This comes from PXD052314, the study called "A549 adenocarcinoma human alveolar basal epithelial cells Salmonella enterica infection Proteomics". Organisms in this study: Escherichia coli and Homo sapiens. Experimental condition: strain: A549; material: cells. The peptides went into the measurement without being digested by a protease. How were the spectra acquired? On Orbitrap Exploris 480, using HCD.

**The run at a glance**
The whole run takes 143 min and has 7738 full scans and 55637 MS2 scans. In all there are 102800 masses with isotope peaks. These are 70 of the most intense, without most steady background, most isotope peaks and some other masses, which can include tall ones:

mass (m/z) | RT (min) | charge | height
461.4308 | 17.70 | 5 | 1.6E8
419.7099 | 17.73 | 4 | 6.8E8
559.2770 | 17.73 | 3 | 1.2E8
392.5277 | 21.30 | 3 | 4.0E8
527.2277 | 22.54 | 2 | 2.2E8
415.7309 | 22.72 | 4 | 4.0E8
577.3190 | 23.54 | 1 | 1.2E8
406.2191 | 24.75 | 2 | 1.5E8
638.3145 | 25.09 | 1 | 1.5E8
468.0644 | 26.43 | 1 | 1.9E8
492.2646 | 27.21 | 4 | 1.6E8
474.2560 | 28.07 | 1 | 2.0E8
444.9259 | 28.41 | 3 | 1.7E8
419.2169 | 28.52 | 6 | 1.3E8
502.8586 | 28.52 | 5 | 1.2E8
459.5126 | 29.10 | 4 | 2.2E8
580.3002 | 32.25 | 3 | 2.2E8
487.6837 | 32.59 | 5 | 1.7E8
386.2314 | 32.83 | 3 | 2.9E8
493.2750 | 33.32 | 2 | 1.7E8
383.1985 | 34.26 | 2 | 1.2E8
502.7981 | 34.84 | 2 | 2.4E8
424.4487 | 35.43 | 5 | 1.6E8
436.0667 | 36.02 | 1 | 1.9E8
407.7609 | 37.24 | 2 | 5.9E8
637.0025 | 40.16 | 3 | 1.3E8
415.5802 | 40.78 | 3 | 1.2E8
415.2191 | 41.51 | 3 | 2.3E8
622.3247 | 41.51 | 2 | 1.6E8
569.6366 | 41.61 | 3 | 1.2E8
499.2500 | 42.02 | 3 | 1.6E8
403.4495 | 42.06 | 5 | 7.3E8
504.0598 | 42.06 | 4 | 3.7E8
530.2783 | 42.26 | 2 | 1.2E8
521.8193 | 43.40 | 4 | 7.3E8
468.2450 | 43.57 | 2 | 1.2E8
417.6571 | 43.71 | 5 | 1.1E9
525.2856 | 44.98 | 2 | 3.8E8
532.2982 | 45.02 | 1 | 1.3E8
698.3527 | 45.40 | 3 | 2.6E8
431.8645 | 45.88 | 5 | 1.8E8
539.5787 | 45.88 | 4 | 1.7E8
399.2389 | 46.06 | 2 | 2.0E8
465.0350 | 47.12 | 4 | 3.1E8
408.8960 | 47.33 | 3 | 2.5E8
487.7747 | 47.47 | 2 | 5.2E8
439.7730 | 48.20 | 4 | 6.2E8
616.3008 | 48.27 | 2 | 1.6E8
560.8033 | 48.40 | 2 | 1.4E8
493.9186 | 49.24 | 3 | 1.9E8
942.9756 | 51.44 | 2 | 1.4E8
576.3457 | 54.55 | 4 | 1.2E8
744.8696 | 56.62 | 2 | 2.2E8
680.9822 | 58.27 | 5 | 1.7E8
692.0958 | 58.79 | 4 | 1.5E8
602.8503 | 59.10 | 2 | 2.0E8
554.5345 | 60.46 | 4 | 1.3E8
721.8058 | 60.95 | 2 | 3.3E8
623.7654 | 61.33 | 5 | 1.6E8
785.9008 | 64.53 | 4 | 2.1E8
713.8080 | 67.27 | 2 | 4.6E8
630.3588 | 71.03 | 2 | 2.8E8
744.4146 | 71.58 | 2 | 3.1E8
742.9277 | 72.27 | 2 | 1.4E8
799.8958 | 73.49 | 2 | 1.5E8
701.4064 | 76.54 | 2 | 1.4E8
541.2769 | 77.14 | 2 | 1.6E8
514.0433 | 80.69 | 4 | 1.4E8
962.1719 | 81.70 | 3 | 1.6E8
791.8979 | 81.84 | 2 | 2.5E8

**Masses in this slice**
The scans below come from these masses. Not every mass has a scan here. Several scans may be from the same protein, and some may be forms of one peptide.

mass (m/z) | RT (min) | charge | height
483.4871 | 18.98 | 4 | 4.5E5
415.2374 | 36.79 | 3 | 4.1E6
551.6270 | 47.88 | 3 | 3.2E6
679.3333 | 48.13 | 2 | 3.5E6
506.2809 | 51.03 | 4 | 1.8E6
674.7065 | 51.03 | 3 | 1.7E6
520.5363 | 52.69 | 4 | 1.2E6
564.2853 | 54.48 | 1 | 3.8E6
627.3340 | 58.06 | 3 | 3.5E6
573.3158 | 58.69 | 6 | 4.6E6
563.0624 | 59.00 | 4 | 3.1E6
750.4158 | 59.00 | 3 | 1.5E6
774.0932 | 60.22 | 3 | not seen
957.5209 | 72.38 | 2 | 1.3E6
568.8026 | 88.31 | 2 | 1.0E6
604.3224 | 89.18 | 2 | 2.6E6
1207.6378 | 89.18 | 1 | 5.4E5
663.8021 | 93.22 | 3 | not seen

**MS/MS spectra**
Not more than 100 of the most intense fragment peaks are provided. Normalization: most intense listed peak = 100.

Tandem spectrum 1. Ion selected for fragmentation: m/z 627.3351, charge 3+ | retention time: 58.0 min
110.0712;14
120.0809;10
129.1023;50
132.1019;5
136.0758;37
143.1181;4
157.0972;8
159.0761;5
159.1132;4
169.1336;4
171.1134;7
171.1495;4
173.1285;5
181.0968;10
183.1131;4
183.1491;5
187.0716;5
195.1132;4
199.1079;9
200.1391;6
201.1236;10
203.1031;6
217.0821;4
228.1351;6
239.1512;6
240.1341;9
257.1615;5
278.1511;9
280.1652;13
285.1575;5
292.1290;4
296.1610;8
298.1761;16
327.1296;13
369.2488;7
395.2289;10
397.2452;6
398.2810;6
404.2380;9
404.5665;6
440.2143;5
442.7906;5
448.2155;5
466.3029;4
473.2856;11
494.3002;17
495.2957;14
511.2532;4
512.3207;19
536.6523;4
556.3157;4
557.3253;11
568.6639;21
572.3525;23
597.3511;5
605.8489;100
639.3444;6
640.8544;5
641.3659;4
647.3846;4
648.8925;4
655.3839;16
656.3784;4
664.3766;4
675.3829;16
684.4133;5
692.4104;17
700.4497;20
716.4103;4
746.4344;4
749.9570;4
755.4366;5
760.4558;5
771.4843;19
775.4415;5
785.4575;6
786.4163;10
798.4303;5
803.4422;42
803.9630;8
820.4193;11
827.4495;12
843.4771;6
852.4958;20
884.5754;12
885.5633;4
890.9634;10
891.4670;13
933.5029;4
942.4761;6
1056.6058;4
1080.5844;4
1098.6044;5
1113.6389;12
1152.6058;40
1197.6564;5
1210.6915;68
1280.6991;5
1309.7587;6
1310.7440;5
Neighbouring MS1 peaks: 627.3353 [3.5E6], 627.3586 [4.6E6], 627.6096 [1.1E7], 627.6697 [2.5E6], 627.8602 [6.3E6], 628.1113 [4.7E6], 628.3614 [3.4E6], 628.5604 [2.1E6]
Marked peaks: {"a_2": 129.1023, "y_1": 132.1019, "immonium Y": 136.0758, "b_2": 157.0972, "y_2-H2O": 228.1351, "y_10 2+": 640.8544, "y_5": 664.3766, "y_15 2+": 890.9634, "y_15 2+ isotope": 891.4670, "y_7": 942.4761, "y_9": 1152.6058, "y_10": 1280.6991}
ID: VGESVQKPLDYYRVNL
Confidence: 0.99
Protein: UDP-glucose 4-epimerase (GALE, Q14376)
Likely interfering peptide: KVGINYQPPTVVPGGDLAKVQRAV, 4+, precursor 627.36. Ions: y_4 473.2856, b_5 512.3207, y_5 572.3525, b_6 675.3829, y_6 700.4497, y_7 771.4843, b_7 803.4422, y_11 1113.6389, b_11 1197.6564, y_12 1210.6915, y_13 1309.7587

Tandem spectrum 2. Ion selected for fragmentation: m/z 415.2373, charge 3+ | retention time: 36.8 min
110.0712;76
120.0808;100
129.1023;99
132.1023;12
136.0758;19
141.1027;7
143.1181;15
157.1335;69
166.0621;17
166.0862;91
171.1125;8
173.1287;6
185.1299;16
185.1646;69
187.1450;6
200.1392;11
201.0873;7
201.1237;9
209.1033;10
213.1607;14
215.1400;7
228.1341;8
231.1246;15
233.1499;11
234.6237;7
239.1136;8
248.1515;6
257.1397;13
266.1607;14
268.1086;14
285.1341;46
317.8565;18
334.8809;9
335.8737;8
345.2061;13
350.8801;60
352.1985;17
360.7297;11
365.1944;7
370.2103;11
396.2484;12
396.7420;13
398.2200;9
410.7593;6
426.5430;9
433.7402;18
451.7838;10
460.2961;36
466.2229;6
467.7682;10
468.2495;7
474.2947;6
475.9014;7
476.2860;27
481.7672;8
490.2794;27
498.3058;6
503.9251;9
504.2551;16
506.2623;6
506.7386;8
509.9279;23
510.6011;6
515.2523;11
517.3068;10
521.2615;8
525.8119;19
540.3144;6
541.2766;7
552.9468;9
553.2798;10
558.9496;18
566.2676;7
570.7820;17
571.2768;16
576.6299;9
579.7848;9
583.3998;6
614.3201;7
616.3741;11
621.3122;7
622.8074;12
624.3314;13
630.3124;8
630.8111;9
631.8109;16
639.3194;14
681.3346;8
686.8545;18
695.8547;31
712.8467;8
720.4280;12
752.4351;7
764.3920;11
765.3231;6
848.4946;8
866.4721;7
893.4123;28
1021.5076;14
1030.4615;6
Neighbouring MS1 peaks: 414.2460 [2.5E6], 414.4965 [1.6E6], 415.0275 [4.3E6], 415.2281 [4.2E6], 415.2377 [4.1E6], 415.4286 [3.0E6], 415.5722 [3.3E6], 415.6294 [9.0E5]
Marked peaks: {"immonium H": 110.0712, "immonium F": 120.0808, "y_1": 166.0862, "b_4 2+": 234.6237, "int AHGV": 365.1944, "b_8 2+": 433.7402, "b_9-NH3 2+": 481.7672, "b_9 2+": 490.2794, "b_6": 624.3314, "b_7": 752.4351, "b_8": 866.4721}
ID: MKAHGVKNLVF
Confidence: 0.99
Protein: UDP-glucose 4-epimerase (GALE, Q14376)

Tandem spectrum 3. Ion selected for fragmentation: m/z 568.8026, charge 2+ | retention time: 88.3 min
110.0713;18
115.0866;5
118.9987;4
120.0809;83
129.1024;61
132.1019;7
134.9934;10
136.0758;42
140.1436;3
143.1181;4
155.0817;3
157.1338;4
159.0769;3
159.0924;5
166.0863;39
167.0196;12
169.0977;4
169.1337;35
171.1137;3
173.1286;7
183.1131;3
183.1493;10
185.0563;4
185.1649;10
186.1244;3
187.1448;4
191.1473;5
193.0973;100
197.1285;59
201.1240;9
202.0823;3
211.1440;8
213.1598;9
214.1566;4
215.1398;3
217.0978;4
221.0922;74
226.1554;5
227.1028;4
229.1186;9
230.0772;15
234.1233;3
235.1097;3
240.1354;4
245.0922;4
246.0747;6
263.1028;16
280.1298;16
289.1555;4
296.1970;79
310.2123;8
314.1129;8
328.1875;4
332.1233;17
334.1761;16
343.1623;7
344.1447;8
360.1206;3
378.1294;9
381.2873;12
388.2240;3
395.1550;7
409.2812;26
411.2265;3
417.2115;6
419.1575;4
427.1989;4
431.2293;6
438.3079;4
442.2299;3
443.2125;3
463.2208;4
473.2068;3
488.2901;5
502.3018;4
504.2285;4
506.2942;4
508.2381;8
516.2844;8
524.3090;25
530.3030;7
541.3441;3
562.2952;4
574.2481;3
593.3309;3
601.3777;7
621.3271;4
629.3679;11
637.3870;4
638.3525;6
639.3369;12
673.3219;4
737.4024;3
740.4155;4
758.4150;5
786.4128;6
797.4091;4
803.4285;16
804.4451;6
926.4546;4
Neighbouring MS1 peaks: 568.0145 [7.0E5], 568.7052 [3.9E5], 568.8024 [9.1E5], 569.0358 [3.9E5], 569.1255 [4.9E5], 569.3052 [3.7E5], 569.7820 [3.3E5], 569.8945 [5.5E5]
Marked peaks: {"immonium F": 120.0809, "immonium Y": 136.0758, "y_1": 166.0863, "a_2": 193.0973, "b_2": 221.0922, "y_2-NH3": 263.1028, "y_2": 280.1298, "int PVV": 296.1970, "int LPV": 310.2123, "int VID": 328.1875, "b_3": 334.1761, "int IDN": 343.1623, "y_3-NH3": 378.1294, "y_3": 395.1550, "int LPVV": 409.2812, "b_4": 431.2293, "int VIDN": 442.2299, "a_5": 502.3018, "y_4": 508.2381, "int PVVID": 524.3090, "b_5": 530.3030, "b_6": 629.3679, "int PVVIDN": 638.3525, "y_7-NH3": 786.4128, "y_7": 803.4285}
ID: GYLPVVIDNF
Confidence: 0.99
Protein: UDP-glucose 4-epimerase (GALE, Q14376)

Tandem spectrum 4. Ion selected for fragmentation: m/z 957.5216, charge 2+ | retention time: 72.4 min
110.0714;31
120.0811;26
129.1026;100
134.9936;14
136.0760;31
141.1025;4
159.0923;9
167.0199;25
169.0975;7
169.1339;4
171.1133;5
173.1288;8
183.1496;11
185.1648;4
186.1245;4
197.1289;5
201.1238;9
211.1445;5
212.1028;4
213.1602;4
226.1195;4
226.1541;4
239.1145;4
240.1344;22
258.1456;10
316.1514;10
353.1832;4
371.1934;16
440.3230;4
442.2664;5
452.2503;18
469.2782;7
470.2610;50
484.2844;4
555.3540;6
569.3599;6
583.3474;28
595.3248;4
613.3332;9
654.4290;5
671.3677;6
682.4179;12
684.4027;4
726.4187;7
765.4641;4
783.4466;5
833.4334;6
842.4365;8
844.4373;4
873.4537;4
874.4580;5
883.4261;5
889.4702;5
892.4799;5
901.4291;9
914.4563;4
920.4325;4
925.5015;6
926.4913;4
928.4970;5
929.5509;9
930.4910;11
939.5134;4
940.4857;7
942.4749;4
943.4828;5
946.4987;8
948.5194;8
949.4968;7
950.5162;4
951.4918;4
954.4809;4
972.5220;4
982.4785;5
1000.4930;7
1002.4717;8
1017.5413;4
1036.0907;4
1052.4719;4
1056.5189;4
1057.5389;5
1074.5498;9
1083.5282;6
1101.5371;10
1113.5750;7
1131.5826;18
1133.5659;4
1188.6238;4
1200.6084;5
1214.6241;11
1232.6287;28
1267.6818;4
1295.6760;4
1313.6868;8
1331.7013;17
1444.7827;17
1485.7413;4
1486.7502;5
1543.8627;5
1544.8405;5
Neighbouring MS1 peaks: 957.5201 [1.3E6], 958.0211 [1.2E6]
Marked peaks: {"immonium H": 110.0714, "immonium Y": 136.0760, "int IG": 171.1133, "int VT-CO": 173.1288, "int VT": 201.1238, "y_2-H2O": 213.1602, "int HT": 239.1145, "int EK-H2O": 240.1344, "int EK": 258.1456, "b_3-H2O": 353.1832, "b_3": 371.1934, "int KVLV": 440.3230, "a_4": 442.2664, "b_4-H2O": 452.2503, "y_4": 469.2782, "b_4": 470.2610, "a_5": 555.3540, "b_5": 583.3474, "y_6-H2O": 595.3248, "y_6": 613.3332, "b_14-NH3 2+": 671.3677, "b_6": 682.4179, "y_7": 726.4187, "b_7-H2O": 765.4641, "b_17-H2O 2+": 833.4334, "b_17 2+": 842.4365, "y_8": 889.4702, "y_18-NH3 2+": 892.4799, "y_9-H2O": 928.4970, "y_9": 946.4987, "p-H2O 2+": 948.5194, "y_10": 1017.5413, "y_11": 1074.5498, "y_12-H2O": 1113.5750, "y_12": 1131.5826, "b_12": 1188.6238, "y_13-H2O": 1214.6241, "y_13": 1232.6287, "y_14-H2O": 1313.6868, "y_14": 1331.7013, "y_15": 1444.7827, "y_16": 1543.8627}
ID: (+42.01)-AEKVLVTGGAGYIGSHTVL
Confidence: 0.98
Protein: UDP-glucose 4-epimerase (GALE, Q14376)

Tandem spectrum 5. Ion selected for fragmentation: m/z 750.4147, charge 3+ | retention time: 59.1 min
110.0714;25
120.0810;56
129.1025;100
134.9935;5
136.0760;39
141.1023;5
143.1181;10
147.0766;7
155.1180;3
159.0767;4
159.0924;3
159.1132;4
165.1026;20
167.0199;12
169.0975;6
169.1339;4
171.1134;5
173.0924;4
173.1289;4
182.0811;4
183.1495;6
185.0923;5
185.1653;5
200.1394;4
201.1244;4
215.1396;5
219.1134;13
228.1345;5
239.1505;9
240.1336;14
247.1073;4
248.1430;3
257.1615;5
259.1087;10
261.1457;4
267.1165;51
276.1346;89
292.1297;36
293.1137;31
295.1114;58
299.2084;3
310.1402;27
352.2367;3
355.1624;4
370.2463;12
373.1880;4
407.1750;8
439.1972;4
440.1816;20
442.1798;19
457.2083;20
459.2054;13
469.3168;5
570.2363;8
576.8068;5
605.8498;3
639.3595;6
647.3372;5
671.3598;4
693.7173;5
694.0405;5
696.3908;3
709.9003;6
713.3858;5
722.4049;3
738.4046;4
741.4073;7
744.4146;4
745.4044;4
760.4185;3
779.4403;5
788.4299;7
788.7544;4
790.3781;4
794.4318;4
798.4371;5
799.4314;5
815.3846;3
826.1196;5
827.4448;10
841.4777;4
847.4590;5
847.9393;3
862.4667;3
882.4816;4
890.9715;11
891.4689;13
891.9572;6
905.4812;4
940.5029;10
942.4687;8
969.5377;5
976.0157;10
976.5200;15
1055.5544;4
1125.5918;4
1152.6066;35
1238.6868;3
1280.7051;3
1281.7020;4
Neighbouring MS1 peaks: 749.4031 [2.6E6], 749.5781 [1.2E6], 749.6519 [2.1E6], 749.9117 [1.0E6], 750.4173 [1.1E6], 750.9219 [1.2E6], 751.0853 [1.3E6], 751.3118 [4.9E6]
Compared with scan 1, the neutral mass is about 369.24 Da heavier. The peaks in common include scan 1's y_7, y_9, y_10 and y_15 2+.
Marked peaks: {"immonium Y": 136.0760, "b_3-H2O 2+": 141.1023, "a_2": 143.1181, "b_2": 171.1134, "y_2-H2O": 228.1345, "b_3": 299.2084, "b_4-H2O": 352.2367, "b_4": 370.2463, "b_5": 469.3168, "y_9 2+": 576.8068, "y_18 3+": 693.7173, "p-H2O 3+": 744.4146, "y_6": 827.4448, "b_9": 841.4777, "y_15 2+": 890.9715, "y_15 2+ isotope": 891.4689, "y_16 2+": 940.5029, "y_7": 942.4687, "b_10": 969.5377, "y_17 2+": 976.0157, "y_17 2+ isotope": 976.5200, "y_8": 1055.5544, "y_9": 1152.6066, "y_10": 1280.7051, "y_10 isotope": 1281.7020}
ID: GLKAVGESVQKPLDYYRVNL
Confidence: 0.99
Protein: UDP-glucose 4-epimerase (GALE, Q14376)

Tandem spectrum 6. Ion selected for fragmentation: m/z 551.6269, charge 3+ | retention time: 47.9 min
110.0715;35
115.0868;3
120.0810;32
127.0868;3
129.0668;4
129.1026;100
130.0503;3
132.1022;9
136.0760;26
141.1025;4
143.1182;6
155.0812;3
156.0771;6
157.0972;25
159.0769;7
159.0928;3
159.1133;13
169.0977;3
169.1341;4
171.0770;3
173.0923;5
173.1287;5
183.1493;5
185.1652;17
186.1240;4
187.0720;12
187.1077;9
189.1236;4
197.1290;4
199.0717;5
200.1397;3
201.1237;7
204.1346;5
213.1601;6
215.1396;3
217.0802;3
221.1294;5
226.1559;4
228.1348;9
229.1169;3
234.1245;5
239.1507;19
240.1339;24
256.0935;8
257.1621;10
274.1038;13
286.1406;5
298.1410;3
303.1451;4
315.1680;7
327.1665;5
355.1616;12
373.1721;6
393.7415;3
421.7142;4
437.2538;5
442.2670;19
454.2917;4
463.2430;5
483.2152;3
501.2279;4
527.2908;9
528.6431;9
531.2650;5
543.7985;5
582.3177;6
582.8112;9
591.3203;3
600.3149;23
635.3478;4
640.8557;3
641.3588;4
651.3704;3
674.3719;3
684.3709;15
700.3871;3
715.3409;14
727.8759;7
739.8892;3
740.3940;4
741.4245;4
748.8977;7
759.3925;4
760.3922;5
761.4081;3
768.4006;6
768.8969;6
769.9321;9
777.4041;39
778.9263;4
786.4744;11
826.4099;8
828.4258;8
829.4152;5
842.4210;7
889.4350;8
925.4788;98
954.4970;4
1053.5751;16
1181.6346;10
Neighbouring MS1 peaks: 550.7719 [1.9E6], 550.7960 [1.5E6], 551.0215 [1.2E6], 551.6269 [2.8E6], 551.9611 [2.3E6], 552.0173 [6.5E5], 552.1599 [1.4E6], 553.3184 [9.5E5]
Against scan 1, the neutral mass is about 227.12 Da lighter. Recurring here: scan 1's b_2. Moved by the same mass, divided by the ion's charge: that scan's y_5 to 437.2538 (y_3 here), y_7 to 715.3409 (y_5 here), y_9 to 925.4788 (y_7 here), y_15 2+ to 777.4041 (y_13 2+ here).
Marked peaks: {"a_2": 129.1026, "immonium Y": 136.0760, "b_2": 157.0972, "int GE-CO": 159.0769, "int SV-CO": 159.1133, "int SV-H2O": 169.0977, "int GE": 187.0720, "int SV": 187.1077, "int ES-H2O": 199.0717, "int VQ-CO": 200.1397, "int LD-CO": 201.1237, "int ES": 217.0802, "int KP": 226.1559, "int VQ": 228.1348, "int LD": 229.1169, "int GES-H2O": 256.0935, "y_2-NH3": 257.1621, "int GES": 274.1038, "b_3": 286.1406, "int SVQ": 315.1680, "b_4-H2O": 355.1616, "b_4": 373.1721, "y_3": 437.2538, "y_7 2+": 463.2430, "y_9-H2O 2+": 582.3177, "y_9-NH3 2+": 582.8112, "y_9 2+": 591.3203, "y_4": 600.3149, "y_10 2+": 640.8557, "y_10 2+ isotope": 641.3588, "y_11 2+": 684.3709, "y_5": 715.3409, "y_12-H2O 2+": 739.8892, "y_12-H2O 2+ isotope": 740.3940, "y_12 2+": 748.8977, "b_13-H2O 2+": 759.3925, "b_13 2+": 768.4006, "y_13-NH3 2+": 768.8969, "y_13 2+": 777.4041, "y_6": 828.4258, "y_7": 925.4788, "y_9": 1181.6346}
ID: VGESVQKPLDYYRV
Confidence: 0.99
Protein: UDP-glucose 4-epimerase (GALE, Q14376)

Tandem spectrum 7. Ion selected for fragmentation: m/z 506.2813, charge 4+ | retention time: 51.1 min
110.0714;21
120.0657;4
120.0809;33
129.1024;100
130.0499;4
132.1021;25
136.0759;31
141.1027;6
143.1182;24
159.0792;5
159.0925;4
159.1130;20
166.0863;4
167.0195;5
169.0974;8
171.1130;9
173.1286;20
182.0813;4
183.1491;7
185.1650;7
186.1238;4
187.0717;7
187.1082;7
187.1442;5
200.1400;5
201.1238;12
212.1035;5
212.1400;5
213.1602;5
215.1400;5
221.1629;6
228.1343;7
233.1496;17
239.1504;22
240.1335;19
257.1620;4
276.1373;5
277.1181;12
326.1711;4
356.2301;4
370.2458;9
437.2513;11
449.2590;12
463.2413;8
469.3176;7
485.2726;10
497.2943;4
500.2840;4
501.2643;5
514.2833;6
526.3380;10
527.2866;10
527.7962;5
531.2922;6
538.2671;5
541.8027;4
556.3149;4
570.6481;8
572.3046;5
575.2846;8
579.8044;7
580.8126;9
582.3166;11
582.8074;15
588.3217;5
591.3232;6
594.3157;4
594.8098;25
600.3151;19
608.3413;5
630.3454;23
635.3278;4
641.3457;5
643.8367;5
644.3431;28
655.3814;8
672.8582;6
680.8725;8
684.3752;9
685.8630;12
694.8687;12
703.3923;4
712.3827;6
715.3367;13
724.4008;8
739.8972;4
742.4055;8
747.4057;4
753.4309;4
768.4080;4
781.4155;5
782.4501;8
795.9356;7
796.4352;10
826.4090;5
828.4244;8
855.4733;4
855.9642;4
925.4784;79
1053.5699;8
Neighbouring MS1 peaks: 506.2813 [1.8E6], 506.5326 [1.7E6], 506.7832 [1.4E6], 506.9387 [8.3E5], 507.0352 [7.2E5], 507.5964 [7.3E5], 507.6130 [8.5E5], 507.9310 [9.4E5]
Relative to scan 5, the neutral mass is about 227.13 Da lighter. Recurring here: scan 5's b_2, b_4 and b_5. Moved by the same mass: scan 5's b_10 to 742.4055 (b_8 here), y_6 to 600.3151 (y_4 here), y_7 to 715.3367 (y_5 here), y_8 to 828.4244 (y_6 here), y_9 to 925.4784 (y_7 here).
Marked peaks: {"immonium Y": 136.0759, "b_3-H2O 2+": 141.1027, "a_2": 143.1182, "b_2": 171.1130, "int AVG": 228.1343, "y_2-NH3": 257.1620, "int PLD": 326.1711, "int VQK": 356.2301, "b_4": 370.2458, "y_3": 437.2513, "y_7 2+": 463.2413, "b_5": 469.3176, "b_10 2+": 485.2726, "b_6": 526.3380, "y_8 2+": 527.2866, "y_9-H2O 2+": 582.3166, "y_9-NH3 2+": 582.8074, "y_9 2+": 591.3232, "y_4": 600.3151, "b_7": 655.3814, "y_11 2+": 684.3752, "b_14-NH3 2+": 703.3923, "y_5": 715.3367, "b_8-H2O": 724.4008, "y_12-H2O 2+": 739.8972, "b_8": 742.4055, "y_13-H2O 2+": 768.4080, "y_6": 828.4244, "y_7": 925.4784, "y_8": 1053.5699}
ID: GLKAVGESVQKPLDYYRV
Confidence: 0.99
Protein: UDP-glucose 4-epimerase (GALE, Q14376)

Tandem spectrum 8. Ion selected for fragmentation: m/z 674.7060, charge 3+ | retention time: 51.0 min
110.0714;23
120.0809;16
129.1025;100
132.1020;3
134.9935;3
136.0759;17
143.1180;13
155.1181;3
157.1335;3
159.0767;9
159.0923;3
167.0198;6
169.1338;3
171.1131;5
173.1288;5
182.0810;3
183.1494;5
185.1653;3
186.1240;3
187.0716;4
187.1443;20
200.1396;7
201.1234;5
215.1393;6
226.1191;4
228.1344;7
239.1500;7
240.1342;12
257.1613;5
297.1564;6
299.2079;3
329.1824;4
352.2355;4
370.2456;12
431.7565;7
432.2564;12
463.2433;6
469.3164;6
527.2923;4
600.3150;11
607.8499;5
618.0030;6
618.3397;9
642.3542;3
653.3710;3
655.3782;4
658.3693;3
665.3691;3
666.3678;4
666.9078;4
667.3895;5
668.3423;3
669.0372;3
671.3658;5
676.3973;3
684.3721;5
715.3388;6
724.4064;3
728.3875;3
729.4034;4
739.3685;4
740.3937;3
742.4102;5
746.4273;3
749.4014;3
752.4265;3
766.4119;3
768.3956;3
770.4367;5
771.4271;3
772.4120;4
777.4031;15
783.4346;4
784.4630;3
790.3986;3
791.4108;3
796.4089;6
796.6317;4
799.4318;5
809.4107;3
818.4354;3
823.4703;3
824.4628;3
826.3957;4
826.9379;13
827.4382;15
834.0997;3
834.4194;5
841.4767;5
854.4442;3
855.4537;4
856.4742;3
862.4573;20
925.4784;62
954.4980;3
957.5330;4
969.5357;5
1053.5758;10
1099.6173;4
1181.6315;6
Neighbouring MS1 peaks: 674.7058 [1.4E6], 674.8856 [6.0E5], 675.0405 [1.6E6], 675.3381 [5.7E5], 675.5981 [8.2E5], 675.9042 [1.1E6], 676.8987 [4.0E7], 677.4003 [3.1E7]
The same neutral mass as scan 7, at another charge and at about the same time. Shared peaks include that scan's b_8, y_4, y_5, y_7, y_7 2+, y_8, y_8 2+ and y_11 2+.
Marked peaks: {"immonium Y": 136.0759, "a_2": 143.1180, "b_2": 171.1131, "int AVG": 228.1344, "y_2-NH3": 257.1613, "b_3": 299.2079, "b_4-H2O": 352.2355, "b_4": 370.2456, "y_7 2+": 463.2433, "b_5": 469.3164, "y_8 2+": 527.2923, "y_4": 600.3150, "y_16 3+": 618.0030, "y_16 3+ isotope": 618.3397, "b_7": 655.3782, "p-NH3 3+": 669.0372, "y_11 2+": 684.3721, "y_5": 715.3388, "b_8-H2O": 724.4064, "b_8": 742.4102, "y_13-H2O 2+": 768.3956, "y_13 2+": 777.4031, "b_9-H2O": 823.4703, "y_14 2+": 826.9379, "y_14 2+ isotope": 827.4382, "b_9": 841.4767, "y_15 2+": 862.4573, "y_7": 925.4784, "b_10": 969.5357, "y_8": 1053.5758, "y_9": 1181.6315}
ID: GLKAVGESVQKPLDYYRV
Confidence: 0.99
Protein: UDP-glucose 4-epimerase (GALE, Q14376)

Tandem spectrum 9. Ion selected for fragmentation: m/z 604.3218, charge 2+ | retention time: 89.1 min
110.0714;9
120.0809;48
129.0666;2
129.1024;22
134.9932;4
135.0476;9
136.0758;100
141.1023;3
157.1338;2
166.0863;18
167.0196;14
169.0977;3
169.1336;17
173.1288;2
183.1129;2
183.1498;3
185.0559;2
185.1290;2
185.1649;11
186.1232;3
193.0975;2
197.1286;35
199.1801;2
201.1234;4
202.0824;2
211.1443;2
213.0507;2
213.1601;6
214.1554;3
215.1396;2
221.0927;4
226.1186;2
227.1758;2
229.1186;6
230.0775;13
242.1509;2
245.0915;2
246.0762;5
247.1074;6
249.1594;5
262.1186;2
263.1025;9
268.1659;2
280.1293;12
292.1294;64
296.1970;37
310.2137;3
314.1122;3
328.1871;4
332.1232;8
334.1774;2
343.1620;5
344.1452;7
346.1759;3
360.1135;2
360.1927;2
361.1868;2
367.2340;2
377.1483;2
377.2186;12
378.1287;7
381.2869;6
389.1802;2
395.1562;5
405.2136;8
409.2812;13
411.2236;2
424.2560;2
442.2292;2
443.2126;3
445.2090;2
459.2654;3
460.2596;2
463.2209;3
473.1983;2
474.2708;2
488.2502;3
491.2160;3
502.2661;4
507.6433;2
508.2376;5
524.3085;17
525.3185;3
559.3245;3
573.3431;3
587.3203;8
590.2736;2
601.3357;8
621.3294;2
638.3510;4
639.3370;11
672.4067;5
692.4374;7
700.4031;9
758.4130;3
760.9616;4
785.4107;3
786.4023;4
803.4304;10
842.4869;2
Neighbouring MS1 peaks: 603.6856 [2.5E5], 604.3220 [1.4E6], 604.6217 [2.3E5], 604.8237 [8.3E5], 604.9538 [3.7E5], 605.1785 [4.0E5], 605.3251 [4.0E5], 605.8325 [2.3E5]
Compared with scan 3, the neutral mass is about 71.04 Da heavier. Shared peaks include that scan's y_1, y_2, y_3, y_4 and y_7. Moved by the same mass: that scan's b_2 to 292.1294 (b_3 here), b_3 to 405.2136 (b_4 here), b_4 to 502.2661 (b_5 here), b_5 to 601.3357 (b_6 here), b_6 to 700.4031 (b_7 here).
Marked peaks: {"immonium F": 120.0809, "b_2": 129.0666, "immonium Y": 136.0758, "y_1": 166.0863, "int PV-CO": 169.1336, "int LP-CO": 183.1498, "int VI-CO": 185.1649, "int GY-CO": 193.0975, "int PV": 197.1286, "int ID-CO": 201.1234, "int DN-CO": 202.0824, "int LP": 211.1443, "int VI": 213.1601, "int GY": 221.0927, "int ID": 229.1186, "int DN": 230.0775, "y_2-H2O": 262.1186, "y_2-NH3": 263.1025, "y_2": 280.1293, "b_3": 292.1294, "int PVV": 296.1970, "int LPV": 310.2137, "int VID": 328.1871, "int GYL": 334.1774, "int IDN": 343.1620, "y_3-H2O": 377.1483, "a_4": 377.2186, "y_3-NH3": 378.1287, "y_3": 395.1562, "b_4": 405.2136, "int LPVV": 409.2812, "int VIDN": 442.2292, "a_5": 474.2708, "y_4-NH3": 491.2160, "b_5": 502.2661, "y_4": 508.2376, "int PVVID": 524.3085, "a_6": 573.3431, "b_6": 601.3357, "int PVVIDN": 638.3510, "a_7": 672.4067, "b_7": 700.4031, "y_7-NH3": 786.4023, "y_7": 803.4304}
ID: AGYLPVVIDNF
Confidence: 0.99
Protein: UDP-glucose 4-epimerase (GALE, Q14376)

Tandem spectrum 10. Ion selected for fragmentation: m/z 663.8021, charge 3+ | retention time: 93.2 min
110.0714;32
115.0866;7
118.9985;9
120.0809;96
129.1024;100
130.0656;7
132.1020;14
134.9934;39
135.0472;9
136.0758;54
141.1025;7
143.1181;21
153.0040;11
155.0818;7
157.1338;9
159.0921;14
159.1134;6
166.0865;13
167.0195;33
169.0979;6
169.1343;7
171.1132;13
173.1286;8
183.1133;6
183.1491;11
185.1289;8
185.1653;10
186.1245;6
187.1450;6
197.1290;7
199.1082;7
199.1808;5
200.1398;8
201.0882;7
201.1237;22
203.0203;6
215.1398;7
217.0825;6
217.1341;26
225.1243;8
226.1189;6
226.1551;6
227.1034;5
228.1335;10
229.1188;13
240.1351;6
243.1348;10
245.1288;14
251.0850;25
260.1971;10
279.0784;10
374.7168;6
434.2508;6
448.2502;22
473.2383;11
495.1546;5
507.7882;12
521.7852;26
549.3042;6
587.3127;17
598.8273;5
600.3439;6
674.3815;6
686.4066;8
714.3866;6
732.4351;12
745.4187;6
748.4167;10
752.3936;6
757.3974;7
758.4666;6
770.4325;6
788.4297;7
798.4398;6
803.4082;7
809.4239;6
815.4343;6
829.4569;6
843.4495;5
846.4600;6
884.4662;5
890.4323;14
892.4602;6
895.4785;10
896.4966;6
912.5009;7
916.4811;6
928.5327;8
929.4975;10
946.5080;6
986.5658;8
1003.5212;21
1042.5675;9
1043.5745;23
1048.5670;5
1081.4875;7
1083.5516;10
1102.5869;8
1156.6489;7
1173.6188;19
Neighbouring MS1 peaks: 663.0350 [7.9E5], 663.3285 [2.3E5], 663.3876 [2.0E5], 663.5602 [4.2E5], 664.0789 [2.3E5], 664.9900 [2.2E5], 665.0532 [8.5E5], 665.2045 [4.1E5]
Marked peaks: no assignments
ID: unidentified

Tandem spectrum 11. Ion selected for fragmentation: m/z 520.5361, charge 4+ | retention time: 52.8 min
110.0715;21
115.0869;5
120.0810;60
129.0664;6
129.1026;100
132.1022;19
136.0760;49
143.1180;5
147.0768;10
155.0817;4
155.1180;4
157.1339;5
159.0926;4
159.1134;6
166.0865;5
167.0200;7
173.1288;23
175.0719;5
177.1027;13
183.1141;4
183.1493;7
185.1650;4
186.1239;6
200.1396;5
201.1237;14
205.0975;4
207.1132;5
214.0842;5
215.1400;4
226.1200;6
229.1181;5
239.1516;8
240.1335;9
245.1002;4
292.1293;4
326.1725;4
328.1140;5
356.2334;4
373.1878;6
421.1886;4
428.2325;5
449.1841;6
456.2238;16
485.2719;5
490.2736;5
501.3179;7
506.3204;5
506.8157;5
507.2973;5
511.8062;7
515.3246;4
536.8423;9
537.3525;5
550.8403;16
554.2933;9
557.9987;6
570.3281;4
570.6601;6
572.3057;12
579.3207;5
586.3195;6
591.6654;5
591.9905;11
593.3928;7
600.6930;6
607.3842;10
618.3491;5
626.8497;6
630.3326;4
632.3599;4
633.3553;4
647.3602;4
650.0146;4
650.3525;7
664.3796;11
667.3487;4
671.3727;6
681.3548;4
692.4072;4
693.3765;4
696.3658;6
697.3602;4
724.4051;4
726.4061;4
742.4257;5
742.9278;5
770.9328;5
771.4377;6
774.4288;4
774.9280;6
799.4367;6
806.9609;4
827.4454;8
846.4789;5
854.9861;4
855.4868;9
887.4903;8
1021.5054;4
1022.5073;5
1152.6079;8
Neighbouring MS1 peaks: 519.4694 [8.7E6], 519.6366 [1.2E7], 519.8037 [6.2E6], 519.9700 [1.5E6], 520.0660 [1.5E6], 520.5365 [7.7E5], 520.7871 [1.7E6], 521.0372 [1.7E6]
Compared with scan 5, the neutral mass is about 170.11 Da lighter. The peaks in common include scan 5's y_6 and y_9. Shifted by that mass: scan 5's b_4 to 200.1396 (b_2 here), b_9 to 671.3727 (b_7 here), b_10 to 799.4367 (b_8 here).
Marked peaks: {"y_1": 132.1022, "immonium Y": 136.0760, "b_2-NH3": 183.1141, "b_2": 200.1396, "y_2-NH3": 229.1181, "int PLD": 326.1725, "b_4": 356.2334, "b_5": 485.2719, "y_4": 501.3179, "b_6-H2O": 554.2933, "b_6": 572.3057, "b_12 2+": 626.8497, "y_5-NH3": 647.3602, "b_17 3+": 650.0146, "b_17 3+ isotope": 650.3525, "y_5": 664.3796, "b_7": 671.3727, "y_11-NH3 2+": 696.3658, "a_8": 771.4377, "b_8": 799.4367, "y_6": 827.4454, "y_9": 1152.6079}
ID: KAVGESVQKPLDYYRVNL
Confidence: 0.99
Protein: UDP-glucose 4-epimerase (GALE, Q14376)

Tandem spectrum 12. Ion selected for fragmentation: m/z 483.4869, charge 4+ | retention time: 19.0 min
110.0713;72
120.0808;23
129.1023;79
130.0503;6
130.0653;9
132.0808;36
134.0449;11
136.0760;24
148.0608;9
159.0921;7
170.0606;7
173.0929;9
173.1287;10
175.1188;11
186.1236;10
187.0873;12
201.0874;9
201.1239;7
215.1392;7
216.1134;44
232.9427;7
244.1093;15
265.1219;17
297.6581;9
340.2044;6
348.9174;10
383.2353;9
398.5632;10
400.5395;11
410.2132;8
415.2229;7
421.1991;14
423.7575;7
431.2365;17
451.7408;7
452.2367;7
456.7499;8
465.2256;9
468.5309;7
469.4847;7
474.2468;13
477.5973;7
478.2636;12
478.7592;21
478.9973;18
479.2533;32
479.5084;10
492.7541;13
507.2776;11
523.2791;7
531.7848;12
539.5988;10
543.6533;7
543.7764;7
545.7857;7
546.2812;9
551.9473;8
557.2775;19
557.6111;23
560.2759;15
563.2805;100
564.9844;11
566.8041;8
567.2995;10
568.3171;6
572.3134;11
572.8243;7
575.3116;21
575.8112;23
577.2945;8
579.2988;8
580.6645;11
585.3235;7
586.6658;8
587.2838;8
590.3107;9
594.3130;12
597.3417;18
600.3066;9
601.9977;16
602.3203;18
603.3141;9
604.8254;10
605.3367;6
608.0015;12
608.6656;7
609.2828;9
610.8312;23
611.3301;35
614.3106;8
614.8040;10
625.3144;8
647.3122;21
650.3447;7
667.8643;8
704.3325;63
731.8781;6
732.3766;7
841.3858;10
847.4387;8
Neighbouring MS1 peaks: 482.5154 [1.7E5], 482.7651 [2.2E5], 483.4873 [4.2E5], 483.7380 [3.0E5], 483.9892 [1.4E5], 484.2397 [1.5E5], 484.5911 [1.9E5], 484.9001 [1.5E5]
Marked peaks: {"immonium H": 110.0713, "immonium F": 120.0808, "immonium W": 159.0921, "y_2-NH3": 201.0874, "a_2": 216.1134, "b_2": 244.1093, "y_8 2+": 421.1991, "y_4": 431.2365, "b_9 2+": 545.7857, "y_5": 560.2759, "y_15 3+": 563.2805, "b_5": 585.3235, "y_11 2+": 609.2828, "b_10 2+": 614.3106, "y_16 3+": 625.3144, "y_6": 647.3122, "y_7": 704.3325, "y_8": 841.3858}
ID: GWGRKETQFHGSEGRQA
Confidence: 0.99
Protein: Elongator complex protein 1 (ELP1, O95163)

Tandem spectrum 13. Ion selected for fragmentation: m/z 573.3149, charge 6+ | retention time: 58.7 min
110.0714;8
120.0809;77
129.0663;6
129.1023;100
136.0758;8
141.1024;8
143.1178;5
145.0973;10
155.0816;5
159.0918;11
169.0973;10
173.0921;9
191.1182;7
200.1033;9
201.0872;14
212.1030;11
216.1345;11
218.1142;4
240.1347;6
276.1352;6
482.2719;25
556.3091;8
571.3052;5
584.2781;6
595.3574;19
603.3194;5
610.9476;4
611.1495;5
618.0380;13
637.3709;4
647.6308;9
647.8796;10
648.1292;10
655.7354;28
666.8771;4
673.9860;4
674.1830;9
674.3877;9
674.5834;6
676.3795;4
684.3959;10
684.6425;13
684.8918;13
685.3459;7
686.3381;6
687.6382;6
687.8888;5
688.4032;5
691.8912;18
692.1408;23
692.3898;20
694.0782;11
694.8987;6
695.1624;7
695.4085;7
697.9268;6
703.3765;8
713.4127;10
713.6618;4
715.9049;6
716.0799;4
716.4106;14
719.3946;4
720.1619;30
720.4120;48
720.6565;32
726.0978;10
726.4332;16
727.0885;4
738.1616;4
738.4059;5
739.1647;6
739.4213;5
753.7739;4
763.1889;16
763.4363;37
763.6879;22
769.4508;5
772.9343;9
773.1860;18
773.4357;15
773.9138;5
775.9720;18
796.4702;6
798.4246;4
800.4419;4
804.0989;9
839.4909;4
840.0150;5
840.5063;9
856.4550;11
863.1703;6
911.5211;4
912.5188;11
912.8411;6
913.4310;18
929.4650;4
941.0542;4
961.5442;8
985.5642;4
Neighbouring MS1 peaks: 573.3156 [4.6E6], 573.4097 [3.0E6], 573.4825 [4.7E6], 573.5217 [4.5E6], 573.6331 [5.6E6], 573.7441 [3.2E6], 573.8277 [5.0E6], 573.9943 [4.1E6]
Marked peaks: no assignments
ID: no reliable match

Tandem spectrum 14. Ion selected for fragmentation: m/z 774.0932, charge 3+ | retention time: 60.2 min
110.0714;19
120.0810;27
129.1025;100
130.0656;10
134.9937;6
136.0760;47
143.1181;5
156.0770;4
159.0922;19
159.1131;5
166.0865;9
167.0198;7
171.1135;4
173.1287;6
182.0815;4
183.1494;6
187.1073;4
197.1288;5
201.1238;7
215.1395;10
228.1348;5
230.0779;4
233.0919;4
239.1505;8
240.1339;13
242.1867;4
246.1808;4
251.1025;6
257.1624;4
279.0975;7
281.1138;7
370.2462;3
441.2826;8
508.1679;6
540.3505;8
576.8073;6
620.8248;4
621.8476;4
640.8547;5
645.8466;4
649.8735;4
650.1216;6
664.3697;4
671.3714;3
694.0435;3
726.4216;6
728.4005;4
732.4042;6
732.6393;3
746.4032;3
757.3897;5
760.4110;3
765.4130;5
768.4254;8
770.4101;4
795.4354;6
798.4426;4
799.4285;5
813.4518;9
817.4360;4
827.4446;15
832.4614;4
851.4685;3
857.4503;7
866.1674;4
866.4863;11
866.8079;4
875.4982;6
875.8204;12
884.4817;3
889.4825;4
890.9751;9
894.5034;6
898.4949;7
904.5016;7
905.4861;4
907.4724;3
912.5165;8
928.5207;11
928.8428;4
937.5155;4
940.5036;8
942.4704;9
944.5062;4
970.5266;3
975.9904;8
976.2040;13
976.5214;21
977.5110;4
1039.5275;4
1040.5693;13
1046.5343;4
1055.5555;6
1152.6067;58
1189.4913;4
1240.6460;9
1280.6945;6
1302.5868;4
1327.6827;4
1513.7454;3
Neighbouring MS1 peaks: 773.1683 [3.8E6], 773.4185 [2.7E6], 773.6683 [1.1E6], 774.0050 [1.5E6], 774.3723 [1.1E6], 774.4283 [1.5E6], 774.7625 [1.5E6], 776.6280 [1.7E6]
Against scan 5, this peptide measures about 71.04 Da heavier. The peaks in common include scan 5's y_6, y_7, y_8, y_9, y_9 2+, y_10, y_15 2+ and y_16 2+. Shifted by that mass: that scan's b_3 to 370.2462 (b_4 here), b_4 to 441.2826 (b_5 here), b_5 to 540.3505 (b_6 here), b_9 to 912.5165 (b_10 here), b_10 to 1040.5693 (b_11 here).
Marked peaks: {"immonium Y": 136.0760, "y_2-H2O": 228.1348, "b_4": 370.2462, "b_5": 441.2826, "b_6": 540.3505, "y_9 2+": 576.8073, "y_10 2+": 640.8547, "y_5": 664.3697, "b_8": 726.4216, "p-NH3 3+": 768.4254, "b_9-H2O": 795.4354, "b_9": 813.4518, "y_6": 827.4446, "y_15 2+": 890.9751, "b_10-H2O": 894.5034, "b_10": 912.5165, "y_16 2+": 940.5036, "y_7": 942.4704, "b_11": 1040.5693, "y_8": 1055.5555, "y_9": 1152.6067, "y_10": 1280.6945}
ID: AGLKAVGESVQKPLDYYRVNL
Confidence: 0.95
Protein: UDP-glucose 4-epimerase (GALE, Q14376)

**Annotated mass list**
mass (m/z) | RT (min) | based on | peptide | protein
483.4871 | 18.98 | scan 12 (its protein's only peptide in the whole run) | GWGRKETQFHGSEGRQA | ELP1 (rests on one peptide)
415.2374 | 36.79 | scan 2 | MKAHGVKNLVF | GALE
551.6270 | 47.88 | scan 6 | VGESVQKPLDYYRV | GALE
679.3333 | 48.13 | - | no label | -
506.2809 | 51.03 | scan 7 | GLKAVGESVQKPLDYYRV | GALE
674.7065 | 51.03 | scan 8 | GLKAVGESVQKPLDYYRV | GALE
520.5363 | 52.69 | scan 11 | KAVGESVQKPLDYYRVNL | GALE
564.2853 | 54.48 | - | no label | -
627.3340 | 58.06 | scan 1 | VGESVQKPLDYYRVNL | GALE
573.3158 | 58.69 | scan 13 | no label | -
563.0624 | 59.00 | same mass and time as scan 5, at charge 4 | GLKAVGESVQKPLDYYRVNL | GALE
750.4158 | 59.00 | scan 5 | GLKAVGESVQKPLDYYRVNL | GALE
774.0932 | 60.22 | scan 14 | AGLKAVGESVQKPLDYYRVNL | GALE
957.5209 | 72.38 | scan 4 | (+42.01)-AEKVLVTGGAGYIGSHTVL | GALE
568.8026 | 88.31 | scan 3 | GYLPVVIDNF | GALE
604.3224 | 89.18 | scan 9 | AGYLPVVIDNF | GALE
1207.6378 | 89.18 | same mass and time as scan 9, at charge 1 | AGYLPVVIDNF | GALE
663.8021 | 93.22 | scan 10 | no label | -

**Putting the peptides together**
- Scans 1, 2, 3, 4, 5, 6, 7, 8, 9, 11 and 14: 10 peptides of UDP-glucose 4-epimerase (GALE, Q14376). These scans cover residues 2-20, 25-35, 89-109 and 119-129 of its 348 residues.